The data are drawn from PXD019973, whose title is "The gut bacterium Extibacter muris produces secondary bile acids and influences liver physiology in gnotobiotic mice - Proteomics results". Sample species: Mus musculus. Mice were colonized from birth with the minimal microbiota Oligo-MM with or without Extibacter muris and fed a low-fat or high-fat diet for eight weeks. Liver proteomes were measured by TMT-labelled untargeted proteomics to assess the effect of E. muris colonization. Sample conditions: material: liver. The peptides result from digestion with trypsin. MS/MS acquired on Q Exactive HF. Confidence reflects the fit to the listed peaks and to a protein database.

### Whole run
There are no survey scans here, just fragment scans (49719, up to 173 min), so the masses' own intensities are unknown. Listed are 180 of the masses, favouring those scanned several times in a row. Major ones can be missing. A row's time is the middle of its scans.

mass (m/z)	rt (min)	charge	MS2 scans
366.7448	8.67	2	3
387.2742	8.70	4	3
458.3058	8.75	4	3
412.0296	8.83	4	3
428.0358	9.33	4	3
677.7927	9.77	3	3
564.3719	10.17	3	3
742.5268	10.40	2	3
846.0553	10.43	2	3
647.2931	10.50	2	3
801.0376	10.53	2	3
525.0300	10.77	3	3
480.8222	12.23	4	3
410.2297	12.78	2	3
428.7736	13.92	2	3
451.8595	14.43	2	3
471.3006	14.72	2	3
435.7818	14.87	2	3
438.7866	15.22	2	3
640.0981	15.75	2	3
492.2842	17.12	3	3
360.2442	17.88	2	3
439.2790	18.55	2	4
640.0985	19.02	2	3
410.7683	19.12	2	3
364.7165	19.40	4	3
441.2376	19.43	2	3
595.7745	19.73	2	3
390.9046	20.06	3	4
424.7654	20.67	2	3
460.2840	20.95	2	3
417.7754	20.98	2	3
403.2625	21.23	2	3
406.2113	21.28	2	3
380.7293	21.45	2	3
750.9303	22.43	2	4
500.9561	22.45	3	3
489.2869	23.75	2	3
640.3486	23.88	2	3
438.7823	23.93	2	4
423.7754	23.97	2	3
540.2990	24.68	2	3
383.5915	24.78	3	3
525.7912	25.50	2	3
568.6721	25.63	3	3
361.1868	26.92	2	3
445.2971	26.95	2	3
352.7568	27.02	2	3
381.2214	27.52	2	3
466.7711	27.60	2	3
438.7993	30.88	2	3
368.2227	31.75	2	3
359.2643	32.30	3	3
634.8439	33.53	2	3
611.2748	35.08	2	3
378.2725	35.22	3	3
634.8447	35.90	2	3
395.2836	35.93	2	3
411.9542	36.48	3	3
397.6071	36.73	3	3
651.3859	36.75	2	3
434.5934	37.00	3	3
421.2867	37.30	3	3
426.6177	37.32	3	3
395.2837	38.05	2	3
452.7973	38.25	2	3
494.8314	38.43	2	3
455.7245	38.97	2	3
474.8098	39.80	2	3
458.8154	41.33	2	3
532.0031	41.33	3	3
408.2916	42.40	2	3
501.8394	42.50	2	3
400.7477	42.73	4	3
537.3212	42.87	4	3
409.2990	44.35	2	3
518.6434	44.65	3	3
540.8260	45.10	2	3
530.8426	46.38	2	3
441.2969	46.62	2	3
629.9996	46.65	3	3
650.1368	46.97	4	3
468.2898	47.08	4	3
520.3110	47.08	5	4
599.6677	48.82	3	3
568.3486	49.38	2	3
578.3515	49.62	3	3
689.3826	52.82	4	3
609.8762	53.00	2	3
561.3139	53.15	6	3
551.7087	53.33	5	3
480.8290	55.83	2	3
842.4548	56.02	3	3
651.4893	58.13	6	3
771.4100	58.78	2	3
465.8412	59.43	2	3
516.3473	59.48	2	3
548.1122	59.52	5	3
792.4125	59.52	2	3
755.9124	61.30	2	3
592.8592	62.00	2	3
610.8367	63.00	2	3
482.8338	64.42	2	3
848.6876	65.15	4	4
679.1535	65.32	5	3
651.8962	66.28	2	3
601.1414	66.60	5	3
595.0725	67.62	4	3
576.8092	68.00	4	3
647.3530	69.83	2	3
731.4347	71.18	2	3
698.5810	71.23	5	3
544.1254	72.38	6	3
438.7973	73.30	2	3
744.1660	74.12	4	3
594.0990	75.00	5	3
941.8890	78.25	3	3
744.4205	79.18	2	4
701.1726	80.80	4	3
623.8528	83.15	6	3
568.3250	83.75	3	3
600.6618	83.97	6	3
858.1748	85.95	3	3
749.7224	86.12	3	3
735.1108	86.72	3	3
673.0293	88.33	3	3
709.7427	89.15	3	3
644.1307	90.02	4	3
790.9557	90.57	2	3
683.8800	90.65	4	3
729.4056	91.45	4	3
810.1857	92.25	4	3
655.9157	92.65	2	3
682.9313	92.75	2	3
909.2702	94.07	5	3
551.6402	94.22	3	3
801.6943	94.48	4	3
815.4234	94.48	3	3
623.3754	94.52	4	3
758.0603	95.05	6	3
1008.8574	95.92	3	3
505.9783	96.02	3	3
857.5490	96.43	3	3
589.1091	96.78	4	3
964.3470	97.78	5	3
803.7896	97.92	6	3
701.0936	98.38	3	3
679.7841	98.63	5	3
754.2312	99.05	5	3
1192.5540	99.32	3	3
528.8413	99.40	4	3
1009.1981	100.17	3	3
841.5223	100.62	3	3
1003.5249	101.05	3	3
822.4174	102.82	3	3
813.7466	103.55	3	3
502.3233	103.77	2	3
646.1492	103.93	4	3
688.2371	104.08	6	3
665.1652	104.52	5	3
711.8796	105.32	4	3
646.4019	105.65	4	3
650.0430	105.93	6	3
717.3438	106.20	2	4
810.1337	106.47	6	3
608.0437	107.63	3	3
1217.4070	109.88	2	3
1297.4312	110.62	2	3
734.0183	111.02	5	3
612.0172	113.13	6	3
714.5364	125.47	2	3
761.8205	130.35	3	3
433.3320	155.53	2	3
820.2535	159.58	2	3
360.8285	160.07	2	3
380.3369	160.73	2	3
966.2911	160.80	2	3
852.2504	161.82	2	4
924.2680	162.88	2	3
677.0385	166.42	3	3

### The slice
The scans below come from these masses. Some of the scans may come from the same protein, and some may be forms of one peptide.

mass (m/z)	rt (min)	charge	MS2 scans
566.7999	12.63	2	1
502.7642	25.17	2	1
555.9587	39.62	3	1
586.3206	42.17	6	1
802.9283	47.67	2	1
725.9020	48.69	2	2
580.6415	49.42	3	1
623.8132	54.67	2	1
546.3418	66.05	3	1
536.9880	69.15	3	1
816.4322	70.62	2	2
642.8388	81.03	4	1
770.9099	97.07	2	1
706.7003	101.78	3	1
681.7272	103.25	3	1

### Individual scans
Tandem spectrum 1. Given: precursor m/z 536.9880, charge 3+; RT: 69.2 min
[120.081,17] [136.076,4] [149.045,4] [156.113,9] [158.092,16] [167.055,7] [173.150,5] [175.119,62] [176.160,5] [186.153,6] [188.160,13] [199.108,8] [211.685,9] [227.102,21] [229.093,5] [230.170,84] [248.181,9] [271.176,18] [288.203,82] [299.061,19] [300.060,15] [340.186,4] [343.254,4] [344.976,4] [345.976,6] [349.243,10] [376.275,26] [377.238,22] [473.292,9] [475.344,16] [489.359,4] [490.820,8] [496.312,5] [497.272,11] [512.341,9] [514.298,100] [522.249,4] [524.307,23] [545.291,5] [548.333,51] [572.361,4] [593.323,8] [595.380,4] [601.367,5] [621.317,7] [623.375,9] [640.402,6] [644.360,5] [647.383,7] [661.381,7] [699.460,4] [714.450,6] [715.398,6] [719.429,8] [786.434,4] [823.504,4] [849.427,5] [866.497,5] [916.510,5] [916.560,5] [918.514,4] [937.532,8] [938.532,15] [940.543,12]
Explained peaks: 175.119: y(1) +R; 288.203: y(2) +I; 514.298: y(4) +PE; 377.238: b(1) +[TMT6plex]-F; 524.307: b(2) +F; 623.375: b(3) +V; 490.820: b(4)(2+) +K[TMT6plex]; 548.333: b(5)(2+) +D; 661.381: b(7)(2+) +PE; 158.092: y(1)-NH3; 271.176: y(2)-NH3; 497.272: y(4)-NH3; 349.243: a(1); 496.312: a(2); 595.380: a(3); 199.108: PE-CO internal; 227.102: PE internal; 340.186: PEI internal; 473.292: K[TMT6plex]D internal; 572.361: VK[TMT6plex]D internal; 719.429: FVK[TMT6plex]D internal; 120.081: imm(F); 230.170: whole tag
Match: [TMT6plex]-FFVK[TMT6plex]DPEIR
Assignment confidence: confident

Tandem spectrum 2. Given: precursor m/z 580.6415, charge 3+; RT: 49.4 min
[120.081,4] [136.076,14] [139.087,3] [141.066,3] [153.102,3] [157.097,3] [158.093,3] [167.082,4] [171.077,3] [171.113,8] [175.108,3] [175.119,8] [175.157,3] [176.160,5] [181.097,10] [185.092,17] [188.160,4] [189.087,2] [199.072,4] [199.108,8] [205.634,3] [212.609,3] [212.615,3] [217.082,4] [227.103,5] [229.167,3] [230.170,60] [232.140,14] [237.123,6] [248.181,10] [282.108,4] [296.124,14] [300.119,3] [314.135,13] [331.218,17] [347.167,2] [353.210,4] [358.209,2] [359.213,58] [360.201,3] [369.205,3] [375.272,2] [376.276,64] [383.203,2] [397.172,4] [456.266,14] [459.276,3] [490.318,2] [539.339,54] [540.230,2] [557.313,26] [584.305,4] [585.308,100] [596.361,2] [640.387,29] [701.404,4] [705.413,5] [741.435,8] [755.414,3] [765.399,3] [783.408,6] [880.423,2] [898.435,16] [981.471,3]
Explained peaks: 376.276: y(1) +K[TMT6plex]; 539.339: y(2) +Y; 640.387: y(3) +T; 741.435: y(4) +T; 359.213: b(1) +[TMT6plex]-E; 456.266: b(2) +P; 585.308: b(3) +E; 783.408: b(5) +PT; 898.435: b(6) +D; 765.399: b(5)-H2O; 880.423: b(6)-H2O; 981.471: b(7)-H2O; 331.218: a(1); 557.313: a(3); 755.414: a(5); 171.113: PT-CO internal; 181.097: PT-H2O internal; 189.087: TD-CO internal; 199.072: TD-H2O internal; 199.108: PT internal; 217.082: TD internal; 227.103: PE internal; 296.124: PTD-H2O internal; 314.135: PTD internal; 540.230: PEPTD internal; 136.076: imm(Y); 230.170: whole tag
Match: [TMT6plex]-EPEPTDTTTYK[TMT6plex]
Assignment confidence: confident

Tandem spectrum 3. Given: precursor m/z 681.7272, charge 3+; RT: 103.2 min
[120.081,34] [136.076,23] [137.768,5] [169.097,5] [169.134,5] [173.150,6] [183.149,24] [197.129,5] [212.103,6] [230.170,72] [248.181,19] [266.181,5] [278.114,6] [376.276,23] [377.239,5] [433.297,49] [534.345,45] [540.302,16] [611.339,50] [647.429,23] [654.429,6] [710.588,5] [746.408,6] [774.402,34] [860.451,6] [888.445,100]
Explained peaks: 376.276: y(1) +K[TMT6plex]; 433.297: y(2) +G; 534.345: y(3) +T; 647.429: y(4) +L; 377.239: b(1) +[TMT6plex]-F; 540.302: b(2) +Y; 611.339: b(3) +A; 774.402: b(4) +Y; 888.445: b(5) +N; 746.408: a(4); 860.451: a(5); 212.103: NP internal; 278.114: YN internal; 120.081: imm(F); 136.076: imm(Y); 230.170: whole tag
Match: [TMT6plex]-FYAYNPLAGGLLTGK[TMT6plex]
Assignment confidence: confident

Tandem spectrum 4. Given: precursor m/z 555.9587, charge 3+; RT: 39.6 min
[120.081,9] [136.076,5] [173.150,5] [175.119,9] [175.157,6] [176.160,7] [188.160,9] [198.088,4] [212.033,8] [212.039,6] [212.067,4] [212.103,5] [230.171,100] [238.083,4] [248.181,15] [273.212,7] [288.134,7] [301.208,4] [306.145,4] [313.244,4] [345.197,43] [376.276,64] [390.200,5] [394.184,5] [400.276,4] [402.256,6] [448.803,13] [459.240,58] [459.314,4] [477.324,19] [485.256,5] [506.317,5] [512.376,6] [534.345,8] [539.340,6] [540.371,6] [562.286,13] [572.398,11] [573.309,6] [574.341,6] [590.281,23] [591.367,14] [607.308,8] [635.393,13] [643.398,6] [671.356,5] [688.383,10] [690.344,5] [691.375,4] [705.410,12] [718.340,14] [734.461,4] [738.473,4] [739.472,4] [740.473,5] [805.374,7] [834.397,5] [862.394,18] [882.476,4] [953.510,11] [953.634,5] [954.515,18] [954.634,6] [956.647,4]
Explained peaks: 376.276: y(1) +K[TMT6plex]; 477.324: y(2) +T; 591.367: y(3) +N; 705.410: y(4) +N; 345.197: b(1) +[TMT6plex]-N[Deamidated]; 459.240: b(2) +N; 590.281: b(3) +M; 718.340: b(4) +Q; 805.374: b(5) +S; 862.394: b(6) +G; 459.314: y(2)-H2O; 574.341: y(3)-NH3; 688.383: y(4)-NH3; 562.286: a(3); 690.344: a(4); 834.397: a(6); 230.171: whole tag
Match: [TMT6plex]-N[Deamidated]NMQSGVNNTK[TMT6plex]
Assignment confidence: fairly confident

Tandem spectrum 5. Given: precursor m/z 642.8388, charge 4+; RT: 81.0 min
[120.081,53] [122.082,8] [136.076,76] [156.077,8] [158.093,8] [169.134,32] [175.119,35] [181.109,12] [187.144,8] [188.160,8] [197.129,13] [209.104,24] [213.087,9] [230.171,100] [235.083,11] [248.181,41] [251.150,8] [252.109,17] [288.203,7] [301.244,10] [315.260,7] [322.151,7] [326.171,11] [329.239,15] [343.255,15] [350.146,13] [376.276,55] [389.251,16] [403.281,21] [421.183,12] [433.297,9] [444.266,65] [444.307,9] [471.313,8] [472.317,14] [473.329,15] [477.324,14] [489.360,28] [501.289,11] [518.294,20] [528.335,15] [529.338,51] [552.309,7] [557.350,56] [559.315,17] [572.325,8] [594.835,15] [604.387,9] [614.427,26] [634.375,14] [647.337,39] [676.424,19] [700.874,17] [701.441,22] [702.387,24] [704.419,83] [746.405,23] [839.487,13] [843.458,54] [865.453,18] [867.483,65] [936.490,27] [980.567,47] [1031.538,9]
Explained peaks: 175.119: y(1) +R; 288.203: y(2) +L; 389.251: y(3) +T; 518.294: y(4) +E; 647.337: y(5) +E; 746.405: y(6) +V; 843.458: y(7) +P; 1031.538: y(9) +ST; 329.239: b(1) +[TMT6plex]-V; 444.266: b(2) +D; 557.350: b(3) +L; 704.419: b(4) +F; 867.483: b(5) +Y; 980.567: b(6) +L; 559.315: b(7)(2+) +H; 594.835: b(8)(2+) +A; 700.874: b(10)(2+) +PD; 158.093: y(1)-NH3; 301.244: a(1); 676.424: a(4); 839.487: a(5); 169.134: PV-CO internal; 181.109: HA-CO internal; 197.129: PV internal; 209.104: HA internal; 213.087: PD internal; 251.150: LH internal; 326.171: PVE internal; 350.146: PDH internal; 421.183: HAPD internal; 120.081: imm(F); 136.076: imm(Y); 230.171: whole tag
Match: [TMT6plex]-VDLFYLHAPDHSTPVEETLR
Assignment confidence: confident

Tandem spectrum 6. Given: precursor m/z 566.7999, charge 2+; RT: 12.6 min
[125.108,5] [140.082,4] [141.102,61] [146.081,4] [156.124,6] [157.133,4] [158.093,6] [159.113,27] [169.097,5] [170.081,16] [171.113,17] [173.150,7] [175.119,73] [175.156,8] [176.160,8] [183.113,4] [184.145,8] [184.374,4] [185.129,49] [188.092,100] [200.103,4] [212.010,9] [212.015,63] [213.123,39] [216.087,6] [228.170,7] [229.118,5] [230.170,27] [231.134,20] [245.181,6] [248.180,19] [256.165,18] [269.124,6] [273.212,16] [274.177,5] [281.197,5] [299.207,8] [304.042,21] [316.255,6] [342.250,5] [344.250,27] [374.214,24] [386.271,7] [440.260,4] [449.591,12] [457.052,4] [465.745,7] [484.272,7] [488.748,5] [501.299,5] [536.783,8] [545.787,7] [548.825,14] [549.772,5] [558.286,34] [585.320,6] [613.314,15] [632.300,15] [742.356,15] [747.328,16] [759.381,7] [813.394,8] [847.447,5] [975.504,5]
Explained peaks: 175.119: y(1) +R; 374.214: y(3) +AQ; 632.300: y(5) +EE; 747.328: y(6) +D; 386.271: b(1) +[TMT6plex]-R; 501.299: b(2) +D; 759.381: b(4) +EE; 158.093: y(1)-NH3; 484.272: b(2)-NH3; 613.314: b(3)-NH3; 742.356: b(4)-NH3; 813.394: b(5)-NH3; 558.286: prec-NH3(2+); 230.170: whole tag
Match: [TMT6plex]-RDEEAQR
Assignment confidence: fairly confident

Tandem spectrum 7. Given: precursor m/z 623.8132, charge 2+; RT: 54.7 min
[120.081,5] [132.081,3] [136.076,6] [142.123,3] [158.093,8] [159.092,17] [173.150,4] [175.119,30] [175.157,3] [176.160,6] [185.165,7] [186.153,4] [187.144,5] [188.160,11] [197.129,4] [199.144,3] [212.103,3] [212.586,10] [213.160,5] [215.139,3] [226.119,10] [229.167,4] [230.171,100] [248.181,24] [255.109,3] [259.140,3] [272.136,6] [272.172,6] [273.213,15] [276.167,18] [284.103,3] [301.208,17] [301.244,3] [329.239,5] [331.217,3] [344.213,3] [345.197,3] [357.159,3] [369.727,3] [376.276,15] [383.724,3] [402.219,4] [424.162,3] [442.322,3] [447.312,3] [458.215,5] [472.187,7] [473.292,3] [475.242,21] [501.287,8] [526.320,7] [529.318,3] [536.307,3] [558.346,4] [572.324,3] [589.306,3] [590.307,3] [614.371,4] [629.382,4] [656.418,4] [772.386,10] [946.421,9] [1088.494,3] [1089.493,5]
Explained peaks: 175.119: y(1) +R; 475.242: y(3) +WN; 946.421: y(7); 301.208: b(1) +[TMT6plex]-A; 526.320: b(3) +PQ; 772.386: b(5) +MD; 158.093: y(1)-NH3; 272.136: y(2)-NH3; 458.215: y(3)-NH3; 273.213: a(1); 357.159: PQM internal; 472.187: PQMD internal; 159.092: imm(W); 230.171: whole tag
Match: [TMT6plex]-APQMDWNR
Assignment confidence: fairly confident

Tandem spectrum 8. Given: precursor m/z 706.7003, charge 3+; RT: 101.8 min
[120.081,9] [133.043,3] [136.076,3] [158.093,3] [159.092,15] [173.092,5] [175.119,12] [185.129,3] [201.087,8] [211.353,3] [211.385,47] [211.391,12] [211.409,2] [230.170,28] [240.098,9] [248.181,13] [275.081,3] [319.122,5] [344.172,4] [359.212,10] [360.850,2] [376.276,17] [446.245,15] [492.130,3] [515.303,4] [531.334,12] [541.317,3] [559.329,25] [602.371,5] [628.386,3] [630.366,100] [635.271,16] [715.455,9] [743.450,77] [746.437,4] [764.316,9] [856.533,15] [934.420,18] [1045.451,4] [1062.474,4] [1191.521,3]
Explained peaks: 175.119: y(1) +R; 635.271: y(4) +NC[Carbamidomethyl]W; 764.316: y(5) +E; 934.420: y(7) +GL; 1062.474: y(8) +Q; 1191.521: y(9) +E; 359.212: b(1) +[TMT6plex]-E; 446.245: b(2) +S; 559.329: b(3) +L; 630.366: b(4) +A; 743.450: b(5) +L; 856.533: b(6) +I; 158.093: y(1)-NH3; 344.172: y(2)-NH3; 1045.451: y(8)-NH3; 541.317: b(3)-H2O; 531.334: a(3); 602.371: a(4); 715.455: a(5); 173.092: AE-CO internal; 185.129: LA internal; 201.087: AE internal; 275.081: NC[Carbamidomethyl] internal; 133.043: imm(C(cam)); 159.092: imm(W); 230.170: whole tag
Match: [TMT6plex]-ESLALIAEQGLENC[Carbamidomethyl]WR
Assignment confidence: confident

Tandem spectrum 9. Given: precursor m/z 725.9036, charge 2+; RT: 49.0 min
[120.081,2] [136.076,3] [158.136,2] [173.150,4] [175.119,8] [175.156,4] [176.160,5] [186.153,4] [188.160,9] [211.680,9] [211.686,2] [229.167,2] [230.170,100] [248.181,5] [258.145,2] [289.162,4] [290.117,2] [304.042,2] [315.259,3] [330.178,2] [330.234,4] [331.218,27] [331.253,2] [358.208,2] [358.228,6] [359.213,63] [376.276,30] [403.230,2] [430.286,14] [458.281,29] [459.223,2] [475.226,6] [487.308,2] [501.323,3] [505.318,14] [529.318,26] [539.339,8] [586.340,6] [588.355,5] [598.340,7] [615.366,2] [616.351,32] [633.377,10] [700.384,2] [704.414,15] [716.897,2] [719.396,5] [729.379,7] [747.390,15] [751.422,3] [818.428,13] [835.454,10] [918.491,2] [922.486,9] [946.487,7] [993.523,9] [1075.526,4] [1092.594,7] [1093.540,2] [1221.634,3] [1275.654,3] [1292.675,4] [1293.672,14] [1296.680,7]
Explained peaks: 376.276: y(1) +K[TMT6plex]; 505.318: y(2) +E; 633.377: y(3) +Q; 704.414: y(4) +A; 835.454: y(5) +M; 922.486: y(6) +S; 993.523: y(7) +A; 1092.594: y(8) +V; 359.213: b(1) +[TMT6plex]-E; 458.281: b(2) +V; 529.318: b(3) +A; 616.351: b(4) +S; 747.390: b(5) +M; 818.428: b(6) +A; 946.487: b(7) +Q; 1075.526: b(8) +E; 487.308: y(2)-H2O; 615.366: y(3)-H2O; 598.340: b(4)-H2O; 729.379: b(5)-H2O; 331.218: a(1); 430.286: a(2); 501.323: a(3); 588.355: a(4); 719.396: a(5); 918.491: a(7); 716.897: prec-H2O(2+); 258.145: VAS internal; 290.117: ASM internal; 230.170: whole tag
Match: [TMT6plex]-EVASMAQEK[TMT6plex]
Assignment confidence: confident

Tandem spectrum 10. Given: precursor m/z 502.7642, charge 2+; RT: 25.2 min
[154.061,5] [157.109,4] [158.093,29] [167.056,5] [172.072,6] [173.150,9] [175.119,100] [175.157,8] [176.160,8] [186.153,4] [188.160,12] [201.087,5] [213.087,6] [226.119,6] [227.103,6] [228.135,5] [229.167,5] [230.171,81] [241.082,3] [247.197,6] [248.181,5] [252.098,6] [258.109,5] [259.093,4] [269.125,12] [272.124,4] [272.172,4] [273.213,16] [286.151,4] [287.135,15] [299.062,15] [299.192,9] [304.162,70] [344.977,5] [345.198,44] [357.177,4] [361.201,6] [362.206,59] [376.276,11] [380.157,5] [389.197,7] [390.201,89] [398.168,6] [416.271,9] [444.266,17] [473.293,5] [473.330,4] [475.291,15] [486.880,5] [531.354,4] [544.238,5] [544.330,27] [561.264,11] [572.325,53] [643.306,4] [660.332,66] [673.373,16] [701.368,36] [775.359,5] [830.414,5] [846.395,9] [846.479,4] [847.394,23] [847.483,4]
Explained peaks: 175.119: y(1) +R; 304.162: y(2) +E; 561.264: y(5) +GAE; 660.332: y(6) +V; 345.198: b(1) +[TMT6plex]-D; 444.266: b(2) +V; 572.325: b(4) +GA; 701.368: b(5) +E; 830.414: b(6) +E; 157.109: y(1)-H2O; 158.093: y(1)-NH3; 286.151: y(2)-H2O; 287.135: y(2)-NH3; 544.238: y(5)-NH3; 643.306: y(6)-NH3; 416.271: a(2); 473.293: a(3); 544.330: a(4); 673.373: a(5); 201.087: AE internal; 228.135: VGA internal; 241.082: EE-H2O internal; 258.109: GAE internal; 259.093: EE internal; 357.177: VGAE internal; 230.171: whole tag
Match: [TMT6plex]-DVGAEER
Assignment confidence: confident

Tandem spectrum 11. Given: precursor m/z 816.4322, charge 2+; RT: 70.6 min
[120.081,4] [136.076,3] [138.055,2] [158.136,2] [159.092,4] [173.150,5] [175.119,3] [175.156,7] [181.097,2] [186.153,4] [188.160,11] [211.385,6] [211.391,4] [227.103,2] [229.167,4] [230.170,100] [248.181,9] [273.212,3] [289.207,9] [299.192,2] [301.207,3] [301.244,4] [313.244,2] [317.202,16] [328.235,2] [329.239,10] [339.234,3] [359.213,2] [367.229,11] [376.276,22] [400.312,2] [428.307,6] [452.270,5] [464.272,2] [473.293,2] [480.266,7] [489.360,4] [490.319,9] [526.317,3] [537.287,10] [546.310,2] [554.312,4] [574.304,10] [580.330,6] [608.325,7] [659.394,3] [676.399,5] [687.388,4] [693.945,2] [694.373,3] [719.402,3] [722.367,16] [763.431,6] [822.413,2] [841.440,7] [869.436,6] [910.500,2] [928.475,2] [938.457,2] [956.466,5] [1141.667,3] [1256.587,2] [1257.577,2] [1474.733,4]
Explained peaks: 376.276: y(1) +K[TMT6plex]; 490.319: y(2) +N; 676.399: y(3) +W; 763.431: y(4) +S; 910.500: y(5) +F; 317.202: b(1) +[TMT6plex]-S; 480.266: b(2) +Y; 537.287: b(3) +G; 608.325: b(4) +A; 722.367: b(5) +N; 869.436: b(6) +F; 956.466: b(7) +S; 1256.587: b(9) +WN; 473.293: y(2)-NH3; 938.457: b(7)-H2O; 289.207: a(1); 452.270: a(2); 580.330: a(4); 694.373: a(5); 841.440: a(6); 928.475: a(7); 120.081: imm(F); 136.076: imm(Y); 159.092: imm(W); 230.170: whole tag
Match: [TMT6plex]-SYGANFSWNK[TMT6plex]
Assignment confidence: confident

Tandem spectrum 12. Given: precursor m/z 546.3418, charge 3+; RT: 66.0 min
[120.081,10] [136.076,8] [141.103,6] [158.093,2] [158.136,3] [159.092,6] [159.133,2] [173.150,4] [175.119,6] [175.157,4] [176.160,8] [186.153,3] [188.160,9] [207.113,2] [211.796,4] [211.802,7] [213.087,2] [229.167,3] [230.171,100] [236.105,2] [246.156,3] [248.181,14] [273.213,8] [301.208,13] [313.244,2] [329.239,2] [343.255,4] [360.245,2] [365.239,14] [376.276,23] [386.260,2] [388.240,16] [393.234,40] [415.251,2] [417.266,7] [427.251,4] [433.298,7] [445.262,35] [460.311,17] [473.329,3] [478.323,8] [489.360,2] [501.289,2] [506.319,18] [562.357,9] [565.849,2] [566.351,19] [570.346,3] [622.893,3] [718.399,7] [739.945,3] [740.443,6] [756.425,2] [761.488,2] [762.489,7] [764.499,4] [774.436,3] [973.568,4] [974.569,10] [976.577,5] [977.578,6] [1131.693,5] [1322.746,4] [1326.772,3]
Explained peaks: 376.276: y(1) +K[TMT6plex]; 562.357: y(2) +W; 460.311: y(3)(2+) +K[TMT6plex]; 1131.693: y(5) +PD; 566.351: y(5)(2+); 622.893: y(6)(2+) +I; 393.234: b(1) +[TMT6plex]-Y; 506.319: b(2) +I; 718.399: b(4) +PD; 365.239: a(1); 478.323: a(2); 570.346: PDK[TMT6plex] internal; 756.425: PDK[TMT6plex]W internal; 136.076: imm(Y); 159.092: imm(W); 230.171: whole tag
Match: [TMT6plex]-YIPDK[TMT6plex]WK[TMT6plex]
Assignment confidence: confident

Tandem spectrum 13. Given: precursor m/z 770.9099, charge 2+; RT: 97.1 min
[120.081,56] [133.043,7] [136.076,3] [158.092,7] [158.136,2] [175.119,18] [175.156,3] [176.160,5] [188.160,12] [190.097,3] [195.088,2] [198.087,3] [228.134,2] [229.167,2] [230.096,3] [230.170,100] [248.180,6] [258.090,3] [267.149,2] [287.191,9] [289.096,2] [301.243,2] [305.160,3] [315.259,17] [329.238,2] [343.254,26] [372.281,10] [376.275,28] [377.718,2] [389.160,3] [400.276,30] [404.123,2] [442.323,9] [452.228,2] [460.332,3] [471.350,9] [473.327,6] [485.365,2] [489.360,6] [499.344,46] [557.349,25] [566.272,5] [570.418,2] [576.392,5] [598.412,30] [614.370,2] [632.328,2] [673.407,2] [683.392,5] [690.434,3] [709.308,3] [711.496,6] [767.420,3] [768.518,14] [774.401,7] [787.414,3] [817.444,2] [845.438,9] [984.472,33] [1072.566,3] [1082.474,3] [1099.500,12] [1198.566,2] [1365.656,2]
Explained peaks: 175.119: y(1) +R; 767.420: y(6); 984.472: y(8) +GC[Carbamidomethyl]; 1099.500: y(9) +N[Deamidated]; 1198.566: y(10) +V; 343.254: b(1) +[TMT6plex]-L; 442.323: b(2) +V; 557.349: b(3) +N[Deamidated]; 614.370: b(4) +G; 774.401: b(5) +C[Carbamidomethyl]; 845.438: b(6) +A; 1072.566: b(8) +LN; 158.092: y(1)-NH3; 305.160: y(2)-NH3; 452.228: y(3)-NH3; 566.272: y(4)-NH3; 1082.474: y(9)-NH3; 315.259: a(1); 817.444: a(6); 289.096: GC[Carbamidomethyl]A internal; 404.123: N[Deamidated]GC[Carbamidomethyl]A internal; 120.081: imm(F); 133.043: imm(C(cam)); 230.170: whole tag
Match: [TMT6plex]-LVN[Deamidated]GC[Carbamidomethyl]ALNFFR
Assignment confidence: confident

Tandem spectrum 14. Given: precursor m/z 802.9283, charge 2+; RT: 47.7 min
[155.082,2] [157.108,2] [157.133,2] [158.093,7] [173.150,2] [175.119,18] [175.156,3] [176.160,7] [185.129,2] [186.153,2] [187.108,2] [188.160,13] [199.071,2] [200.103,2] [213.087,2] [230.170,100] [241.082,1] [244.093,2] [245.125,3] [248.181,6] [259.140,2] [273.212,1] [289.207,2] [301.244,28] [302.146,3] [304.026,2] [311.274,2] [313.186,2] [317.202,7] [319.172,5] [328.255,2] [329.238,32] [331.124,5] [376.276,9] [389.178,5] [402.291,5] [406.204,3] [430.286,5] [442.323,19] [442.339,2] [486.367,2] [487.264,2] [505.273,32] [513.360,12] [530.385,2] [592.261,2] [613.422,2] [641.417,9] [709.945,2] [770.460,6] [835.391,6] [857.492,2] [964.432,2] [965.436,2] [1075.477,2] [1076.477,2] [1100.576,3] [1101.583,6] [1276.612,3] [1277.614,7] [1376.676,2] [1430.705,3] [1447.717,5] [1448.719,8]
Explained peaks: 175.119: y(1) +R; 319.172: y(3) +GS; 406.204: y(4) +S; 505.273: y(5) +V; 835.391: y(8) +SQD; 964.432: y(9) +E; 1276.612: y(12) +LAQ; 329.238: b(1) +[TMT6plex]-V; 442.323: b(2) +L; 513.360: b(3) +A; 641.417: b(4) +Q; 770.460: b(5) +E; 857.492: b(6) +S; 1100.576: b(8) +QD; 157.108: y(1)-H2O; 158.093: y(1)-NH3; 245.125: y(2)-NH3; 302.146: y(3)-NH3; 389.178: y(4)-NH3; 487.264: y(5)-H2O; 301.244: a(1); 613.422: a(4); 157.133: LA-CO internal; 185.129: LA internal; 187.108: VS internal; 200.103: AQ internal; 244.093: QD internal; 313.186: LAQ internal; 331.124: SQD internal; 230.170: whole tag
Match: [TMT6plex]-VLAQESQDVSGSR
Assignment confidence: confident

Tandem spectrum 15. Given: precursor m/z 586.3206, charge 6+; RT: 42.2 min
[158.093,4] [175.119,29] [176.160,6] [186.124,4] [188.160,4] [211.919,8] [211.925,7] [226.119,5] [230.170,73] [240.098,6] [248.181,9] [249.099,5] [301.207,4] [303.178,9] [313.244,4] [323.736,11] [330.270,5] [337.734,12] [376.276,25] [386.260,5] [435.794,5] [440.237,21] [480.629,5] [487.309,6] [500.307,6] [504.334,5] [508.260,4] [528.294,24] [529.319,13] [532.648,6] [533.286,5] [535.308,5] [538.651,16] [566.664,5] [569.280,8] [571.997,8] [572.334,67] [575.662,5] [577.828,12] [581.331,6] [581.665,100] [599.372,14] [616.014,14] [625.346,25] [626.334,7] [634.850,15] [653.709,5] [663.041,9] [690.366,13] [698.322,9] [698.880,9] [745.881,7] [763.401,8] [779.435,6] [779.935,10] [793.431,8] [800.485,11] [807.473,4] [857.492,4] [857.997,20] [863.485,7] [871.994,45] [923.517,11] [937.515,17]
Explained peaks: 175.119: y(1) +R; 303.178: y(2) +Q; 440.237: y(3) +H; 569.280: y(4) +E; 698.322: y(5) +E; 528.294: y(6)(2+) +K[TMT6plex]; 577.828: y(7)(2+) +V; 634.850: y(8)(2+) +N; 698.880: y(9)(2+) +Q; 763.401: y(10)(2+) +E; 337.734: b(2)(2+) +[TMT6plex]-SK[TMT6plex]; 386.260: b(3)(2+) +P; 435.794: b(4)(2+) +V; 480.629: b(9)(3+); 807.473: b(11)(2+) +SS; 538.651: b(11)(3+); 871.994: b(12)(2+) +E; 581.665: b(12)(3+); 937.515: b(13)(2+) +M; 625.346: b(13)(3+); 663.041: b(14)(3+) +L; 158.093: y(1)-NH3; 626.334: y(8)-NH3(2+); 690.366: y(9)-NH3(2+); 599.372: b(7)-NH3(2+); 863.485: b(12)-NH3(2+); 226.119: PQ internal; 487.309: K[TMT6plex]E internal; 230.170: whole tag
Match: [TMT6plex]-SK[TMT6plex]PVTSRPQSSEMLEQNVK[TMT6plex]EEHQR with an M+1 precursor
Assignment confidence: confident

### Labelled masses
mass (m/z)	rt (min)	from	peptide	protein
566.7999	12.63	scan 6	[TMT6plex]-RDEEAQR	Golim4 (or a close relative)
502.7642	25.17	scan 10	[TMT6plex]-DVGAEER	Ndufv3
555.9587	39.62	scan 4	[TMT6plex]-N[Deamidated]NMQSGVNNTK[TMT6plex]	Ndufs4
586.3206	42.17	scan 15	[TMT6plex]-SK[TMT6plex]PVTSRPQSSEMLEQNVK[TMT6plex]EEHQR with an M+1 precursor	Ndufv3
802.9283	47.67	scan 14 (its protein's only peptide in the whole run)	[TMT6plex]-VLAQESQDVSGSR	Cdkn1b (rests on one peptide)
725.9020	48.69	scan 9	[TMT6plex]-EVASMAQEK[TMT6plex]	Bckdhb
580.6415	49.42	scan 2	[TMT6plex]-EPEPTDTTTYK[TMT6plex]	Ndufv3
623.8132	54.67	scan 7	[TMT6plex]-APQMDWNR	Nherf2
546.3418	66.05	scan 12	[TMT6plex]-YIPDK[TMT6plex]WK[TMT6plex]	Bckdhb
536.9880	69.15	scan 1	[TMT6plex]-FFVK[TMT6plex]DPEIR	Agxt
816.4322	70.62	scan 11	[TMT6plex]-SYGANFSWNK[TMT6plex]	Ndufs4
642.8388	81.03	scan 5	[TMT6plex]-VDLFYLHAPDHSTPVEETLR	Akr7a2
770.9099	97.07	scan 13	[TMT6plex]-LVN[Deamidated]GC[Carbamidomethyl]ALNFFR	Ndufa8
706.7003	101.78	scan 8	[TMT6plex]-ESLALIAEQGLENC[Carbamidomethyl]WR	Agxt
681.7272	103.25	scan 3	[TMT6plex]-FYAYNPLAGGLLTGK[TMT6plex]	Akr7a2

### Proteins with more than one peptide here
- Scans 1 and 8: 2 peptides of Alanine--glyoxylate aminotransferase (Agxt, O35423). These scans cover residues 296-311 and 331-339 of its 414 residues.
- Scans 2, 10 and 15: 3 peptides of NADH:ubiquinone oxidoreductase core subunit V3 (Ndufv3, Q3U422). These scans cover residues 58-64, 244-267 and 422-432 of its 468 residues.
- Scans 3 and 5: 2 peptides of Aflatoxin B1 aldehyde reductase member 2 (Akr7a2, Q8CG76). These scans cover residues 143-162 and 230-244 of its 367 residues.
- Scans 4 and 11: 2 peptides of NADH dehydrogenase [ubiquinone] iron-sulfur protein 4, mitochondrial (Ndufs4, Q9CXZ1). These scans cover residues 85-95 and 159-168 of its 175 residues.
- Scans 9 and 12: 2 peptides of 2-oxoisovalerate dehydrogenase subunit beta, mitochondrial (Bckdhb, Q6P3A8). These scans cover residues 284-292 and 373-379 of its 390 residues.